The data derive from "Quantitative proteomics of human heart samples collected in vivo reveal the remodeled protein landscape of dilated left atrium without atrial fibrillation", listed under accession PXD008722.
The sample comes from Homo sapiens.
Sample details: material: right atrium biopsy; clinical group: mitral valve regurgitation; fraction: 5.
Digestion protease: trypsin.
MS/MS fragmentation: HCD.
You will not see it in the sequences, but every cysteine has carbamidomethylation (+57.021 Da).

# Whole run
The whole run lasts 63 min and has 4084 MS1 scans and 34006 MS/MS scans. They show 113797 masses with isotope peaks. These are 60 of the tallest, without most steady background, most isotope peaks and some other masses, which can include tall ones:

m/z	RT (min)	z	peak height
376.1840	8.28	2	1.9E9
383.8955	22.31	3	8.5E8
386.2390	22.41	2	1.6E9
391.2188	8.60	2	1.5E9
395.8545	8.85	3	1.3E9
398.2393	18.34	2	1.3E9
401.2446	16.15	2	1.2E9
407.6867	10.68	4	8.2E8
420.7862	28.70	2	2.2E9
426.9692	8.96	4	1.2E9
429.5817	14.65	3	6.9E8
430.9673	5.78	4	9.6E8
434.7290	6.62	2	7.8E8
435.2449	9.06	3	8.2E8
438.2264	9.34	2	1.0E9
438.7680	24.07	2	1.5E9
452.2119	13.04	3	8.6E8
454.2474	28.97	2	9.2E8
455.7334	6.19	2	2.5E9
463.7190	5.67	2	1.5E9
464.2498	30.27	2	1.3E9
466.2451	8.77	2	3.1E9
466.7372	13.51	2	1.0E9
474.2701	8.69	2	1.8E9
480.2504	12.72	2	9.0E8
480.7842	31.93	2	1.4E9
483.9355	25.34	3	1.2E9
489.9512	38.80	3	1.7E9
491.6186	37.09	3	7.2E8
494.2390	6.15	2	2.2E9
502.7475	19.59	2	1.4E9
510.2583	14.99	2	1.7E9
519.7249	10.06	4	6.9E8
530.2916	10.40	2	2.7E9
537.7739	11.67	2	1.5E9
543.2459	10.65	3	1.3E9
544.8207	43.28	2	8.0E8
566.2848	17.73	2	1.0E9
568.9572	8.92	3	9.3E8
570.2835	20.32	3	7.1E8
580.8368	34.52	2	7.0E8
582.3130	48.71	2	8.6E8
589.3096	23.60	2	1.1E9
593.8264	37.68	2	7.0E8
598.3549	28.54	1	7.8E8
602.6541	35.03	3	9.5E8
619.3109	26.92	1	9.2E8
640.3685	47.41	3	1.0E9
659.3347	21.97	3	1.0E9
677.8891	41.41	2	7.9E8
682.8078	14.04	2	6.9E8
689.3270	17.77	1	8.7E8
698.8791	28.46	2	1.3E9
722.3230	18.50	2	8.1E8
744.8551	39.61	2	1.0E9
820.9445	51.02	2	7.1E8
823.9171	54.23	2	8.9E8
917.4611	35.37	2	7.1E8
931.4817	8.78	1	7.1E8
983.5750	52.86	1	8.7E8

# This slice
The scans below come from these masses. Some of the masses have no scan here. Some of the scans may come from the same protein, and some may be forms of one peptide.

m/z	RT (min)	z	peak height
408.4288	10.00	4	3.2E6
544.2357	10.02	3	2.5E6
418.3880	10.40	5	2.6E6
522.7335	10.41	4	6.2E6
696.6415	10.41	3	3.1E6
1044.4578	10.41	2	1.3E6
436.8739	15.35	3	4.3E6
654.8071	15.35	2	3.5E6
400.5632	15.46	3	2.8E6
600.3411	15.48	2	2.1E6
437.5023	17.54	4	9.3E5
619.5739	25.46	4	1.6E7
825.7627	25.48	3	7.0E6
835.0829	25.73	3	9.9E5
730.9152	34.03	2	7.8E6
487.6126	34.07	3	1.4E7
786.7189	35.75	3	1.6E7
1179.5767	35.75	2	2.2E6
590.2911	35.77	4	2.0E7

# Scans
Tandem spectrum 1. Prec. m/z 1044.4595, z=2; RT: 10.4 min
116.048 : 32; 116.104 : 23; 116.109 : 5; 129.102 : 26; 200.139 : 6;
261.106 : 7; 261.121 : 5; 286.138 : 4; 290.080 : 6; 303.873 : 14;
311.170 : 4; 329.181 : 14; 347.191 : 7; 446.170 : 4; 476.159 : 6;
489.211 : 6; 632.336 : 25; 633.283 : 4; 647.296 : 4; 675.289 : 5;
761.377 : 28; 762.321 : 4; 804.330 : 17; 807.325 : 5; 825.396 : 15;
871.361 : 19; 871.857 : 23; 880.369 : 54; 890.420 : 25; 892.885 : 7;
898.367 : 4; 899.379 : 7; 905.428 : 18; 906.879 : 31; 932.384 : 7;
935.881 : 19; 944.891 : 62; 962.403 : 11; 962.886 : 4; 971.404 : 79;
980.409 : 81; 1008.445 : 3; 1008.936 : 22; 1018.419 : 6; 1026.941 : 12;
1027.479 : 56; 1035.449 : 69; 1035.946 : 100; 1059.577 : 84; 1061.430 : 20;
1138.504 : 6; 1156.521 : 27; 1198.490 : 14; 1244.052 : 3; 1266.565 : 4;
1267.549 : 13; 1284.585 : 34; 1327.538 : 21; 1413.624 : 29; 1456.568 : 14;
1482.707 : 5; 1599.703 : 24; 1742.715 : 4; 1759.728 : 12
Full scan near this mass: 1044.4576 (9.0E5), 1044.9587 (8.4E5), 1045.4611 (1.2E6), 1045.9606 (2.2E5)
Marked peaks: 347.191 y3 +AEK | 632.336 y5 +RE | 761.377 y6 +E | 890.420 y7 +E | 1027.479 y8 +H | 1156.521 y9 +E | 1284.585 y10 +Q | 1413.624 y11 +E | 1599.703 y12 +W | 1759.728 y13 +C | 880.369 y13^2 | 944.891 y14^2 +E | 1008.936 y15^2 +K | 200.139 b2 +AK | 329.181 b3 +E | 489.211 b4 +C | 675.289 b5 +W | 804.330 b6 +E | 932.384 b7 +Q | 1061.430 b8 +E | 1198.490 b9 +H | 1327.538 b10 +E | 1456.568 b11 +E | 871.361 b13^2 +RE | 906.879 b14^2 +A | 971.404 b15^2 +E | 129.102 y1-18 | 1138.504 y9-18 | 1266.565 y10-18 | 1267.549 y10-17 | 1742.715 y13-17 | 871.857 y13-17^2 | 935.881 y14-18^2 | 311.170 b3-18 | 898.367 b14-17^2 | 962.403 b15-18^2 | 962.886 b15-17^2 | 647.296 a5 | 1035.449 precursor-18^2 | 1035.946 precursor-17^2 | 290.080 internal-EC | 476.159 internal-ECW
Shortlist:
1) AKECWEQEHEEREAEK	99%
Source protein: Troponin I, slow skeletal muscle (TNNI1, P19237)

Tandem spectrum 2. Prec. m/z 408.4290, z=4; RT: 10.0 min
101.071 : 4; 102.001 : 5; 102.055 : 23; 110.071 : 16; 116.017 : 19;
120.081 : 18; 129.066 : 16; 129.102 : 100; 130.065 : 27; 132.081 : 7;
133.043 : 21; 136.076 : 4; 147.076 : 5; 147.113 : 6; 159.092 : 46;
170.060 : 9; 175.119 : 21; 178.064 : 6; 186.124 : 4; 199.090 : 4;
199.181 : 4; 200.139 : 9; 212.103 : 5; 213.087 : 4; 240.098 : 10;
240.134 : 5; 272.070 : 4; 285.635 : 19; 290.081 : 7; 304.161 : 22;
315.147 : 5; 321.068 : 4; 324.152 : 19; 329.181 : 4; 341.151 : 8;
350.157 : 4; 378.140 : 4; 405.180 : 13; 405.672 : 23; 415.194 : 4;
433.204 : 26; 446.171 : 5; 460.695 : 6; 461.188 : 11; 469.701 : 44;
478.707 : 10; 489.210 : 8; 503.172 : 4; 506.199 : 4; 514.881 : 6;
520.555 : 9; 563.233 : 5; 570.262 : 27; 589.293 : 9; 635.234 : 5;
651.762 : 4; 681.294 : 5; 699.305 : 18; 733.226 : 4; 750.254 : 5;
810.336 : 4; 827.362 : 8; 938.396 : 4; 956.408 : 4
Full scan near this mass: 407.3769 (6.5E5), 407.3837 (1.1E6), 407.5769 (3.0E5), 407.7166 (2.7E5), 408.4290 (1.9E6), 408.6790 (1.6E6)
Compared with scan 1, the neutral mass is about 457.22 Da lighter. The peaks in common include that scan's b2, b3 and b4. Moved by the same mass: scan 1's y5 to 175.119 (y1 here), y6 to 304.161 (y2 here), y7 to 433.204 (y3 here), y8 to 570.262 (y4 here), y9 to 699.305 (y5 here).
Marked peaks: 175.119 y1 +R | 304.161 y2 +E | 433.204 y3 +E | 570.262 y4 +H | 285.635 y4^2 | 699.305 y5 +E | 350.157 y5^2 | 827.362 y6 +Q | 956.408 y7 +E | 478.707 y7^2 | 651.762 y9^2 +CW | 520.555 y11^3 +KE | 200.139 b2 +AK | 329.181 b3 +E | 489.210 b4 +C | 415.194 y3-18 | 681.294 y5-18 | 341.151 y5-18^2 | 810.336 y6-17 | 405.180 y6-18^2 | 405.672 y6-17^2 | 938.396 y7-18 | 469.701 y7-18^2 | 563.233 y8-17^2 | 272.070 internal-EC-18 | 290.081 internal-EC | 101.071 immonium Q | 102.055 immonium E | 110.071 immonium H | 133.043 immonium C(cam) | 159.092 immonium W
Shortlist:
1) AKECWEQEHEER	99%
Source protein: Troponin I, slow skeletal muscle (TNNI1, P19237)

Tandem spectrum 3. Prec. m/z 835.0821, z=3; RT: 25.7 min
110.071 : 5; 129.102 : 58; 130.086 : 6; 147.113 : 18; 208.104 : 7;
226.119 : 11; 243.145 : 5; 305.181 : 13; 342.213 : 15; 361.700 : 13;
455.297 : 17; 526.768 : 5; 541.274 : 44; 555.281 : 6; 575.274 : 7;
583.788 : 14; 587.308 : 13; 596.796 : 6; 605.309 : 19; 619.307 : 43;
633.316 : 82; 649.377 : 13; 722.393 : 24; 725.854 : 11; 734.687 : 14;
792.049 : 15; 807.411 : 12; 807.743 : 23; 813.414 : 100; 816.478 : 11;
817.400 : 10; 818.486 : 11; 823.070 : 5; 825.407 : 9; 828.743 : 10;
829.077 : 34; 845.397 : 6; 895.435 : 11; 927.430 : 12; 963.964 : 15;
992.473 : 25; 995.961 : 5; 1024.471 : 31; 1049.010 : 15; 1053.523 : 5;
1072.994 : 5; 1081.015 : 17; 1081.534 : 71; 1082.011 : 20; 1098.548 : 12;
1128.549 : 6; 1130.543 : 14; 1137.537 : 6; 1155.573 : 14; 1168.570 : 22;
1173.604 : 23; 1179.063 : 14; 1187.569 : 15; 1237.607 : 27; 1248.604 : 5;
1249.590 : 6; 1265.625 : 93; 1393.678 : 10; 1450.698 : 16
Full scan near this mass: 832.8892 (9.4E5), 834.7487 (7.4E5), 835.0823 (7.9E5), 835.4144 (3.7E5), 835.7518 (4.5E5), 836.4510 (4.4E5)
Marked peaks: 147.113 y1 +K | 305.181 y3 +GT | 722.393 y6 +RNF | 361.700 y6^2 | 1081.534 y9 +PFD | 541.274 y9^2 | 1168.570 y10 +S | 1265.625 y11 +P | 633.316 y11^2 | 1393.678 y13 +GA | 1450.698 y14 +G | 725.854 y14^2 | 927.430 y17^2 +M(ox)QQ | 995.961 y18^2 +H | 1024.471 y19^2 +G | 1081.015 y20^2 +L | 1130.543 y21^2 +V | 1187.569 y22^2 +N | 792.049 y22^3 | 243.145 b2 +KN | 342.213 b3 +V | 455.297 b4 +L | 649.377 b6 +GH | 526.768 b9^2 +M(ox)QQ | 555.281 b10^2 +G | 583.788 b11^2 +G | 1237.607 b12 +A | 619.307 b12^2 | 129.102 y1-18 | 130.086 y1-17 | 1248.604 y11-17 | 845.397 y16-17^2 | 895.435 y17-64^2 | 963.964 y18-64^2 | 992.473 y19-64^2 | 1049.010 y20-64^2 | 1098.548 y21-64^2 | 1155.573 y22-64^2 | 1179.063 y22-17^2 | 226.119 b2-17 | 575.274 b11-17^2 | 1173.604 b12-64 | 813.414 precursor-64^3 | 828.743 precursor-18^3 | 829.077 precursor-17^3 | 110.071 immonium H
Shortlist:
1) KNVLGHM(ox)QQGGAPSPFDRNFGTK picked at isotope +1	99%
Source protein: ATP-dependent 6-phosphofructokinase, platelet type (PFKP, Q01813)

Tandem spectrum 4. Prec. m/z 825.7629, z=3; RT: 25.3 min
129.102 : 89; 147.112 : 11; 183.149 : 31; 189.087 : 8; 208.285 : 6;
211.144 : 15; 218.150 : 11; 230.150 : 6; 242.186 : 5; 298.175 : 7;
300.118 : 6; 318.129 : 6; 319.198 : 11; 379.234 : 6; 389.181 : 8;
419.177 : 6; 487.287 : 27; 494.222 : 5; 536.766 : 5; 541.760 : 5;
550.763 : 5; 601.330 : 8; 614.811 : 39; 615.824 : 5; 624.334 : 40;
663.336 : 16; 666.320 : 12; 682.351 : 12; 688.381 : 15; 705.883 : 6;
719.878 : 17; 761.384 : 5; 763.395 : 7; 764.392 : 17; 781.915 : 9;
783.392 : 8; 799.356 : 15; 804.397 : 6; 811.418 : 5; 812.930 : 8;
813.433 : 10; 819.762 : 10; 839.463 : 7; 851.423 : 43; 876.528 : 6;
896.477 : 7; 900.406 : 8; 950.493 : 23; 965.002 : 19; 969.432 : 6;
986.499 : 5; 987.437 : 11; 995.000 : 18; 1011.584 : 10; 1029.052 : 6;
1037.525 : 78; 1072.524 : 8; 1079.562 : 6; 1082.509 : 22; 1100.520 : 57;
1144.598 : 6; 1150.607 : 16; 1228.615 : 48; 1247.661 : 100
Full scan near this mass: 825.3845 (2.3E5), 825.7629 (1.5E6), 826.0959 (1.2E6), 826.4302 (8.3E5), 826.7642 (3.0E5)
Marked peaks: 147.112 y1 +K | 218.150 y2 +A | 319.198 y3 +T | 487.287 y5 +PA | 601.330 y6 +N | 764.392 y7 +Y | 851.423 y8 +S | 950.493 y9 +V | 1037.525 y10 +S | 1150.607 y11 +I | 1247.661 y12 +P | 624.334 y12^2 | 688.381 y13^2 +K | 896.477 y17^2 | 965.002 y18^2 +H | 1029.052 y19^2 +K | 189.087 b2 +TS | 318.129 b3 +E | 419.177 b4 +T | 799.356 b7 +KHD | 900.406 b8 +T | 987.437 b9 +S | 494.222 b9^2 | 1100.520 b10 +L | 550.763 b10^2 | 1228.615 b11 +K | 614.811 b11^2 | 663.336 b12^2 +P | 719.878 b13^2 +I | 763.395 b14^2 +S | 812.930 b15^2 +V | 995.000 b18^2 +SYN | 129.102 y1-18 | 615.824 y12-17^2 | 300.118 b3-18 | 666.320 b6-18 | 969.432 b9-18 | 1082.509 b10-18 | 541.760 b10-18^2 | 1072.524 a10 | 819.762 precursor-18^3 | 183.149 internal-PI-28 | 211.144 internal-PI | 230.150 internal-TK | 242.186 internal-LK | 298.175 internal-PIS | 813.433 b15^2 13C
Shortlist:
1) TSETKHDTSLKPISVSYNPATAK	99%
Source protein: Carbonic anhydrase 1 (CA1, P00915)

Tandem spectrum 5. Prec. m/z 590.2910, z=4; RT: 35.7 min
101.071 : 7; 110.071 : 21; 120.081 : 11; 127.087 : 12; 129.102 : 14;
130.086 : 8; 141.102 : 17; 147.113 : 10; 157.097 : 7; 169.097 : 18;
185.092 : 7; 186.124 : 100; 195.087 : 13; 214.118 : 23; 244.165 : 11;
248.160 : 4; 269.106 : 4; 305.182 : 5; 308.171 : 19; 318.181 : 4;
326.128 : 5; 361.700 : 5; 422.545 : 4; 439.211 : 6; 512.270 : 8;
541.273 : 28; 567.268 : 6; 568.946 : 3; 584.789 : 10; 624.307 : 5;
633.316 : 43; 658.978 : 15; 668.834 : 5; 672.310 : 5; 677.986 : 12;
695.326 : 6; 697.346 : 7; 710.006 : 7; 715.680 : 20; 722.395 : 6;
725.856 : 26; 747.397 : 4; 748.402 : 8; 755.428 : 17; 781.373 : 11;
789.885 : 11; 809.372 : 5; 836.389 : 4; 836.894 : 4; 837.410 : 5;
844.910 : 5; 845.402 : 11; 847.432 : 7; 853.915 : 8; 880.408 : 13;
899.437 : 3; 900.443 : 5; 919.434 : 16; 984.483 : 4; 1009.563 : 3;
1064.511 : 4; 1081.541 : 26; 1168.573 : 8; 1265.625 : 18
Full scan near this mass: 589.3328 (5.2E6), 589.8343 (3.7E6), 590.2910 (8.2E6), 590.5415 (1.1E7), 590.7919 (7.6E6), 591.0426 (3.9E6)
Marked peaks: 147.113 y1 +K | 248.160 y2 +T | 305.182 y3 +G | 722.395 y6 +RNF | 361.700 y6^2 | 984.483 y8 +FD | 1081.541 y9 +P | 541.273 y9^2 | 1168.573 y10 +S | 584.789 y10^2 | 1265.625 y11 +P | 633.316 y11^2 | 422.545 y11^3 | 668.834 y12^2 +A | 697.346 y13^2 +G | 725.856 y14^2 +G | 789.885 y15^2 +Q | 853.915 y16^2 +Q | 919.434 y17^2 +M | 658.978 y18^3 +H | 677.986 y19^3 +G | 715.680 y20^3 +L | 214.118 b2 +NV | 129.102 y1-18 | 130.086 y1-17 | 1064.511 y9-17 | 624.307 y11-18^2 | 781.373 y15-17^2 | 844.910 y16-18^2 | 845.402 y16-17^2 | 186.124 a2 | 141.102 internal-AP-28 | 157.097 internal-PS-28 | 169.097 internal-AP | 185.092 internal-PS | 195.087 internal-GH | 269.106 internal-HM | 308.171 internal-LGH | 326.128 internal-GHM | 439.211 internal-LGHM | 101.071 immonium Q | 110.071 immonium H | 120.081 immonium F
Shortlist:
1) NVLGHMQQGGAPSPFDRNFGTK	99%
Source protein: ATP-dependent 6-phosphofructokinase, platelet type (PFKP, Q01813)

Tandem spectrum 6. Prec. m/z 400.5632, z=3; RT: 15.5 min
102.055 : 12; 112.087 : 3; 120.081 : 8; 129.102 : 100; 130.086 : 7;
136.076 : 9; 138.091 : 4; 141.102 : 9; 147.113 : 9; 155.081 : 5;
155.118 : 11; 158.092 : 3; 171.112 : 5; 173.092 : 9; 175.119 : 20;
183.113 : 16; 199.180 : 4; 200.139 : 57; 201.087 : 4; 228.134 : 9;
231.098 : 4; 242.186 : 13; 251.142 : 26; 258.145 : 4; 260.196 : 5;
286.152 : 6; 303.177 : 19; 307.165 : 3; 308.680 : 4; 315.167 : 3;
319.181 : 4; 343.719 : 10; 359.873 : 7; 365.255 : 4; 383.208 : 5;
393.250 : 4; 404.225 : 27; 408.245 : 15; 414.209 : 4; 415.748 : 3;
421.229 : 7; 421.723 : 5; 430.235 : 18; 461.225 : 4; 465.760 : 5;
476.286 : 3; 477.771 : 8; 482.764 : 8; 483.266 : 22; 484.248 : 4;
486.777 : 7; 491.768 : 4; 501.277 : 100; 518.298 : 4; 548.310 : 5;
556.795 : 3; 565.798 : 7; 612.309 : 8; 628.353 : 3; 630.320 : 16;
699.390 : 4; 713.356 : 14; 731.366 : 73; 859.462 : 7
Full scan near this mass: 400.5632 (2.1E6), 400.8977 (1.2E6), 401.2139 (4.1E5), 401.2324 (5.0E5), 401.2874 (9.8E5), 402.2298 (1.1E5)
Marked peaks: 175.119 y1 +R | 303.177 y2 +Q | 404.225 y3 +T | 501.277 y4 +P | 251.142 y4^2 | 630.320 y5 +E | 731.366 y6 +T | 859.462 y7 +K | 430.235 y7^2 | 486.777 y8^2 +L | 228.134 b2 +NL | 158.092 y1-17 | 286.152 y2-17 | 483.266 y4-18 | 484.248 y4-17 | 612.309 y5-18 | 713.356 y6-18 | 421.229 y7-18^2 | 421.723 y7-17^2 | 477.771 y8-18^2 | 200.139 a2 | 231.098 internal-TE | 242.186 internal-LK | 102.055 immonium E | 112.087 immonium R-17
Shortlist:
1) NLLKTEPTQR	99%
Source protein: MAP kinase-activated protein kinase 2 (MAPKAPK2, P49137)

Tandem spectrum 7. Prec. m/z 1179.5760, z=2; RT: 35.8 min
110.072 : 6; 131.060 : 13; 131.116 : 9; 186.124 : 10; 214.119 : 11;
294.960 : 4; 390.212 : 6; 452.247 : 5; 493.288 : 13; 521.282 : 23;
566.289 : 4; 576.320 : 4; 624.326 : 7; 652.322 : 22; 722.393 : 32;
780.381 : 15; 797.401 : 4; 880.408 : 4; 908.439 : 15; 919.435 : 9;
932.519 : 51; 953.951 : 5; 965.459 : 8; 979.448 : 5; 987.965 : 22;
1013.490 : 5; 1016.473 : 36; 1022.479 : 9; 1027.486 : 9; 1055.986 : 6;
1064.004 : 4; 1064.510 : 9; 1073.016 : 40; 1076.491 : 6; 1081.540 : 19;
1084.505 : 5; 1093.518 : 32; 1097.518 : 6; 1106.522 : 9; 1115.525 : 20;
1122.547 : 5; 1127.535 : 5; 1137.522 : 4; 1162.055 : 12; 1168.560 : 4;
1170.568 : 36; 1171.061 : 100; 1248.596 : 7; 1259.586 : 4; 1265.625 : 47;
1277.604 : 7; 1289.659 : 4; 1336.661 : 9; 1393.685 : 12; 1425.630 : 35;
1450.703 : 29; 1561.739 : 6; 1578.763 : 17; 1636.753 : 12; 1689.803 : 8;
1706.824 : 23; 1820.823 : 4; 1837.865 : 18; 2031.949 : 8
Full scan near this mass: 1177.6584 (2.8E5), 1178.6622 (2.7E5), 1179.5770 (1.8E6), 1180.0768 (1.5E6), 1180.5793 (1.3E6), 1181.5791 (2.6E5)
Same neutral mass as scan 5, in a different charge state and at about the same time. Recurring here: scan 5's b2, y6, y9, y11 and y17^2.
Marked peaks: 452.247 y4 | 566.289 y5 +N | 722.393 y6 +R | 1081.540 y9 +PFD | 1265.625 y11 +PS | 1336.661 y12 +A | 1393.685 y13 +G | 1450.703 y14 +G | 1578.763 y15 +Q | 1706.824 y16 +Q | 1837.865 y17 +M | 919.435 y17^2 | 987.965 y18^2 +H | 2031.949 y19 +G | 1016.473 y19^2 | 1073.016 y20^2 +L | 1122.547 y21^2 +V | 214.119 b2 +NV | 521.282 b5 +LGH | 652.322 b6 +M | 780.381 b7 +Q | 908.439 b8 +Q | 965.459 b9 +G | 1022.479 b10 +G | 1093.518 b11 +A | 1277.604 b13 +PS | 1636.753 b16 +PFD | 953.951 b18^2 +RN | 1027.486 b19^2 +F | 1055.986 b20^2 +G | 1106.522 b21^2 +T | 1064.510 y9-17 | 1248.596 y11-17 | 1561.739 y15-17 | 1689.803 y16-17 | 1820.823 y17-17 | 979.448 y18-17^2 | 1064.004 y20-18^2 | 1076.491 b11-17 | 1259.586 b13-18 | 1097.518 b21-18^2 | 186.124 a2 | 493.288 a5 | 624.326 a6 | 1170.568 precursor-18^2 | 1171.061 precursor-17^2 | 110.072 immonium H
Shortlist:
1) NVLGHMQQGGAPSPFDRNFGTK	99%
Source protein: ATP-dependent 6-phosphofructokinase, platelet type (PFKP, Q01813)

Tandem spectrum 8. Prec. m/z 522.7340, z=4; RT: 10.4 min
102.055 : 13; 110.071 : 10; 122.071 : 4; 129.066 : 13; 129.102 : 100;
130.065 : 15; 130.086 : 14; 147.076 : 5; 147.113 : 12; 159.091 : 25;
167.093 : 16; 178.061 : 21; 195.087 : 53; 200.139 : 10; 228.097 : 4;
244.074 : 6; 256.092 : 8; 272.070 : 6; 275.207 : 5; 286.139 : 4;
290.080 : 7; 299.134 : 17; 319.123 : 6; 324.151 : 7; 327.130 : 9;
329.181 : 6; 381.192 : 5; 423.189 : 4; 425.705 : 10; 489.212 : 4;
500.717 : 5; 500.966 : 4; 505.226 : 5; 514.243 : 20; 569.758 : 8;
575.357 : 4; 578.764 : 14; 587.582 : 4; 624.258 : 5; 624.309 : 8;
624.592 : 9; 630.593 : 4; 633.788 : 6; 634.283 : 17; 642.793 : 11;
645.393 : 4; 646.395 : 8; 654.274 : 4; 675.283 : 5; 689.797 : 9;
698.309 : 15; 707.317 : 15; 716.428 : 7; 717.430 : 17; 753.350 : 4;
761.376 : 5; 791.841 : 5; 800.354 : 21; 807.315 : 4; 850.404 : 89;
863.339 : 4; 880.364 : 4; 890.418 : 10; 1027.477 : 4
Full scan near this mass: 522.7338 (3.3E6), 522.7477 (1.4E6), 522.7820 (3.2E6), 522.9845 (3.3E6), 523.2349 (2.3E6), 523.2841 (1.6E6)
The same neutral mass as scan 1, at another charge and at about the same time. Recurring here: scan 1's b2, b3, b4, y6, y7, y8 and y13^2.
Marked peaks: 147.113 y1 +K | 761.376 y6 | 381.192 y6^2 | 890.418 y7 +E | 1027.477 y8 +H | 514.243 y8^2 | 578.764 y9^2 +E | 642.793 y10^2 +Q | 707.317 y11^2 +E | 800.354 y12^2 +W | 880.364 y13^2 +C | 200.139 b2 +AK | 329.181 b3 +E | 489.212 b4 +C | 129.102 y1-18 | 130.086 y1-17 | 569.758 y9-18^2 | 633.788 y10-18^2 | 634.283 y10-17^2 | 698.309 y11-18^2 | 791.841 y12-17^2 | 102.055 immonium E | 110.071 immonium H | 159.091 immonium W
Shortlist:
1) AKECWEQEHEEREAEK	99%
Source protein: Troponin I, slow skeletal muscle (TNNI1, P19237)

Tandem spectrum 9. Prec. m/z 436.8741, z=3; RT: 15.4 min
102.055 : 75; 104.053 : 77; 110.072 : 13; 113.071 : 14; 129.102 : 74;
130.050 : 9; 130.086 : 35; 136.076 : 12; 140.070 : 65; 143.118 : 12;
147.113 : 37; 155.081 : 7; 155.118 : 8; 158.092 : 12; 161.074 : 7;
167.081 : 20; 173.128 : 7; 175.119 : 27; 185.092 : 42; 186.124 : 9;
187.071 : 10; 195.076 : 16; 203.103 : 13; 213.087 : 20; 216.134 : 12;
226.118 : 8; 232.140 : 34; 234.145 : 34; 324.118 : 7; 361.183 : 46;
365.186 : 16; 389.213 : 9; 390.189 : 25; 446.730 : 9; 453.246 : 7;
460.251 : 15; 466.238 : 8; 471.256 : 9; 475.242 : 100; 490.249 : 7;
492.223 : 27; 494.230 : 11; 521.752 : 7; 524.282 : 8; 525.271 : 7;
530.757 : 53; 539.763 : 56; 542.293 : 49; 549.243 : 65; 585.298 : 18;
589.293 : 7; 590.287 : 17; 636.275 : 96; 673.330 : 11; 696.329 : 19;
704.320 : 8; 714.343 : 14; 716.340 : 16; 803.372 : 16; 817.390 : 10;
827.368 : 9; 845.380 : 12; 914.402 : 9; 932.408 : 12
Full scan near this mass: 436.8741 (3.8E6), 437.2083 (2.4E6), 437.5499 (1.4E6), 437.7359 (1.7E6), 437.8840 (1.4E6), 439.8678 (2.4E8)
Marked peaks: 175.119 y1 +R | 232.140 y2 +G | 361.183 y3 +E | 492.223 y4 +M | 549.243 y5 +G | 636.275 y6 +S | 471.256 b4 | 542.293 b5 +A | 673.330 b6 +M | 817.390 b8 +SG | 158.092 y1-17 | 226.118 b2-17 | 113.071 b2-18^2 | 453.246 b4-18 | 524.282 b5-18 | 525.271 b5-17 | 102.055 immonium E | 104.053 immonium M
Shortlist:
1) KNVEAMSGMEGR	99%
Source protein: Troponin I, slow skeletal muscle (TNNI1, P19237)

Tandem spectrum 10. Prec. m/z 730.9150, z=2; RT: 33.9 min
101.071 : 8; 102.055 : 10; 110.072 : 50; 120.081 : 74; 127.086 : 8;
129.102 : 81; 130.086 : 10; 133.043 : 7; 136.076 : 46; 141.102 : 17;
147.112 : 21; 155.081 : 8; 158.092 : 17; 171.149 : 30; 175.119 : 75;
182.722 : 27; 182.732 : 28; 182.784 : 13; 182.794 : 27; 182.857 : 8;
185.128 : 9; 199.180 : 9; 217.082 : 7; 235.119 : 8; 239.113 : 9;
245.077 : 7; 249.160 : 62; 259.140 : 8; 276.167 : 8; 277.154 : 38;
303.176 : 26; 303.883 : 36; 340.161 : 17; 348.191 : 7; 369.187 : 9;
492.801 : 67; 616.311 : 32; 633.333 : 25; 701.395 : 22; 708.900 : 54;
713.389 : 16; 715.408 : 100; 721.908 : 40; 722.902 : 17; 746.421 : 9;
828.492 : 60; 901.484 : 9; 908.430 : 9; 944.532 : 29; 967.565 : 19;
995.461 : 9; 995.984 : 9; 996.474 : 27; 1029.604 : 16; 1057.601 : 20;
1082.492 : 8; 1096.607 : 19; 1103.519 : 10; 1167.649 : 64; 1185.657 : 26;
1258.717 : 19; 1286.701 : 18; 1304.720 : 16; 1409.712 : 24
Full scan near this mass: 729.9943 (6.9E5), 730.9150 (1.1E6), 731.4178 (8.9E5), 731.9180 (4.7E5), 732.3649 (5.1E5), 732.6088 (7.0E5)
Marked peaks: 175.119 y1 +R | 276.167 y2 +T | 715.408 y6 | 828.492 y7 +I | 492.801 y8^2 +R | 277.154 b2 +YL | 348.191 b3 +A | 633.333 b5 +ER | 746.421 b6 +I | 1057.601 b9 +PTL | 1185.657 b10 +Q | 1286.701 b11 +T | 158.092 y1-17 | 967.565 y8-17 | 1096.607 y9-17 | 259.140 b2-18 | 616.311 b5-17 | 1167.649 b10-18 | 249.160 a2 | 1029.604 a9 | 1258.717 a11 | 721.908 precursor-18^2 | 185.128 internal-LA | 101.071 immonium Q | 102.055 immonium E | 136.076 immonium Y
Shortlist:
1) YLAERIPTLQTR	99%
Source protein: Troponin I, slow skeletal muscle (TNNI1, P19237)

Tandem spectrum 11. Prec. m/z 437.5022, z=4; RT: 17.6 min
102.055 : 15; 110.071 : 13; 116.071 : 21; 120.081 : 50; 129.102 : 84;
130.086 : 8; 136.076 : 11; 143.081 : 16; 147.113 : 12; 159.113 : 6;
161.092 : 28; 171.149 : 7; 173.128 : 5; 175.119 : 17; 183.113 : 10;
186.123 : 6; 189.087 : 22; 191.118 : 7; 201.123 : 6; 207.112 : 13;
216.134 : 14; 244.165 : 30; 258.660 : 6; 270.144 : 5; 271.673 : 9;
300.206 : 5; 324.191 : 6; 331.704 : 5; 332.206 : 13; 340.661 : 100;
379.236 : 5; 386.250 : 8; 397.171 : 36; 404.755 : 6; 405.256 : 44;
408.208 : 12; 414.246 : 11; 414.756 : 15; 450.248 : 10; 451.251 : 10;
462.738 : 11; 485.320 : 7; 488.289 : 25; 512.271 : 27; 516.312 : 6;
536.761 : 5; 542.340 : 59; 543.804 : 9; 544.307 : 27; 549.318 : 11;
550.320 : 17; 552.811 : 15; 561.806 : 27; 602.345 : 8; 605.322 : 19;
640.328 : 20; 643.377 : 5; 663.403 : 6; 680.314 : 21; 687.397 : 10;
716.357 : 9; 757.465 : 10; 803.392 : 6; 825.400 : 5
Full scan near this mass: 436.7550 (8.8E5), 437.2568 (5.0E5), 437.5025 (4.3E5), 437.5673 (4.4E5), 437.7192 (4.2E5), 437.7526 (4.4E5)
Marked peaks: 147.113 y1 +K | 542.340 y5 | 271.673 y5^2 | 757.465 y7 +SK | 379.236 y7^2 | 414.756 y8^2 +A | 488.289 y9^2 +F | 552.811 y10^2 +E | 602.345 y11^2 +V | 687.397 y13^2 +GI | 189.087 b2 +ST | 544.307 b6 | 643.377 b7 +V | 129.102 y1-18 | 130.086 y1-17 | 543.804 y10-18^2 | 207.112 b5-18^2 | 161.092 a2 | 516.312 a6 | 102.055 immonium E | 120.081 immonium F
Shortlist:
1) STGKGIVEFASKPAARK	99%
Source protein: Splicing factor, proline- and glutamine-rich (SFPQ, P23246)

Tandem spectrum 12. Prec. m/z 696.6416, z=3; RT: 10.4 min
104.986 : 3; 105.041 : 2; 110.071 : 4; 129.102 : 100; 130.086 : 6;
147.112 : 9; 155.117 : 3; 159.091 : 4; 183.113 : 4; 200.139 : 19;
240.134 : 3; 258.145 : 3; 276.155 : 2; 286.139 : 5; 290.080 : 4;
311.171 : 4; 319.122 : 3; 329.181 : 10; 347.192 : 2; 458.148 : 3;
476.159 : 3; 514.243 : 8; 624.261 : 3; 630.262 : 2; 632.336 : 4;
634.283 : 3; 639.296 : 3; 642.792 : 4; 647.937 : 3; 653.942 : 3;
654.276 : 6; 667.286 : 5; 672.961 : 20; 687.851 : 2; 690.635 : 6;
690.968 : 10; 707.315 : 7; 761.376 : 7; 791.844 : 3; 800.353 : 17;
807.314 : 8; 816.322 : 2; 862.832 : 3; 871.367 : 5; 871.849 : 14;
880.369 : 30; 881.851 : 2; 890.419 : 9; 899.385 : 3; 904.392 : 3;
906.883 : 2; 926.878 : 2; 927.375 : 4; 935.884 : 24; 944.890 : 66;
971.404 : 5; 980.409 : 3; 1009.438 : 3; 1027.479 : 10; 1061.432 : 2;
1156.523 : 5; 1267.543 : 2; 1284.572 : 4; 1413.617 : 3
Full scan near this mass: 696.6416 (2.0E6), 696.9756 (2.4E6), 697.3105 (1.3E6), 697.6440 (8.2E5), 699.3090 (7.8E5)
The same neutral mass as scan 1, in a different charge state and at about the same time. Recurring here: scan 1's y6, y7, y8, y9, y10, y11, y13^2 and y14^2.
Marked peaks: 147.112 y1 +K | 276.155 y2 +E | 347.192 y3 +A | 632.336 y5 +RE | 761.376 y6 +E | 890.419 y7 +E | 1027.479 y8 +H | 514.243 y8^2 | 1156.523 y9 +E | 1284.572 y10 +Q | 642.792 y10^2 | 1413.617 y11 +E | 707.315 y11^2 | 800.353 y12^2 +W | 880.369 y13^2 +C | 944.890 y14^2 +E | 630.262 y14^3 | 672.961 y15^3 +K | 200.139 b2 +AK | 329.181 b3 +E | 1061.432 b8 | 871.367 b13^2 | 906.883 b14^2 +A | 971.404 b15^2 +E | 129.102 y1-18 | 130.086 y1-17 | 258.145 y2-18 | 1267.543 y10-17 | 634.283 y10-17^2 | 791.844 y12-17^2 | 871.849 y13-17^2 | 935.884 y14-18^2 | 183.113 b2-17 | 311.171 b3-18 | 690.635 precursor-18^3 | 690.968 precursor-17^3 | 290.080 internal-EC | 458.148 internal-ECW-18 | 476.159 internal-ECW | 110.071 immonium H | 159.091 immonium W
Shortlist:
1) AKECWEQEHEEREAEK	99%
Source protein: Troponin I, slow skeletal muscle (TNNI1, P19237)

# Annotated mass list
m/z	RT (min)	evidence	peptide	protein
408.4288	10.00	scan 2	AKECWEQEHEER	TNNI1
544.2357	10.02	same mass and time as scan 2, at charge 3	AKECWEQEHEER	TNNI1
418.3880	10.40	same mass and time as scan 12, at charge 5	AKECWEQEHEEREAEK	TNNI1
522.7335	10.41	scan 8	AKECWEQEHEEREAEK	TNNI1
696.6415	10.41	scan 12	AKECWEQEHEEREAEK	TNNI1
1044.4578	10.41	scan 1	AKECWEQEHEEREAEK	TNNI1
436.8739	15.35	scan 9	KNVEAMSGMEGR	TNNI1
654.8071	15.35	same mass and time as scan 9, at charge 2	KNVEAMSGMEGR	TNNI1
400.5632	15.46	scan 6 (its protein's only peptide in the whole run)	NLLKTEPTQR	MAPKAPK2 (rests on one peptide)
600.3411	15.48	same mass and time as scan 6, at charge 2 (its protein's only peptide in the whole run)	NLLKTEPTQR	MAPKAPK2 (rests on one peptide)
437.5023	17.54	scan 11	STGKGIVEFASKPAARK	SFPQ
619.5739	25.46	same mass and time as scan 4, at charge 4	TSETKHDTSLKPISVSYNPATAK	CA1
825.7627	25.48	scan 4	TSETKHDTSLKPISVSYNPATAK	CA1
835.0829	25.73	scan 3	KNVLGHM(ox)QQGGAPSPFDRNFGTK picked at isotope +1	PFKP
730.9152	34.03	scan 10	YLAERIPTLQTR	TNNI1
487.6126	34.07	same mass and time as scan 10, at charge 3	YLAERIPTLQTR	TNNI1
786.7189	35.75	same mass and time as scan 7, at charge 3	NVLGHMQQGGAPSPFDRNFGTK	PFKP
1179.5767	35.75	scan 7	NVLGHMQQGGAPSPFDRNFGTK	PFKP
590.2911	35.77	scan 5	NVLGHMQQGGAPSPFDRNFGTK	PFKP

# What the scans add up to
- Scans 1, 2, 8, 9, 10 and 12: 4 peptides of Troponin I, slow skeletal muscle (TNNI1, P19237). These scans cover residues 26-41, 44-55 and 163-174 of its 187 residues.
- Scans 3, 5 and 7: 2 peptides of ATP-dependent 6-phosphofructokinase, platelet type (PFKP, Q01813). These scans cover residues 666-688 of its 784 residues.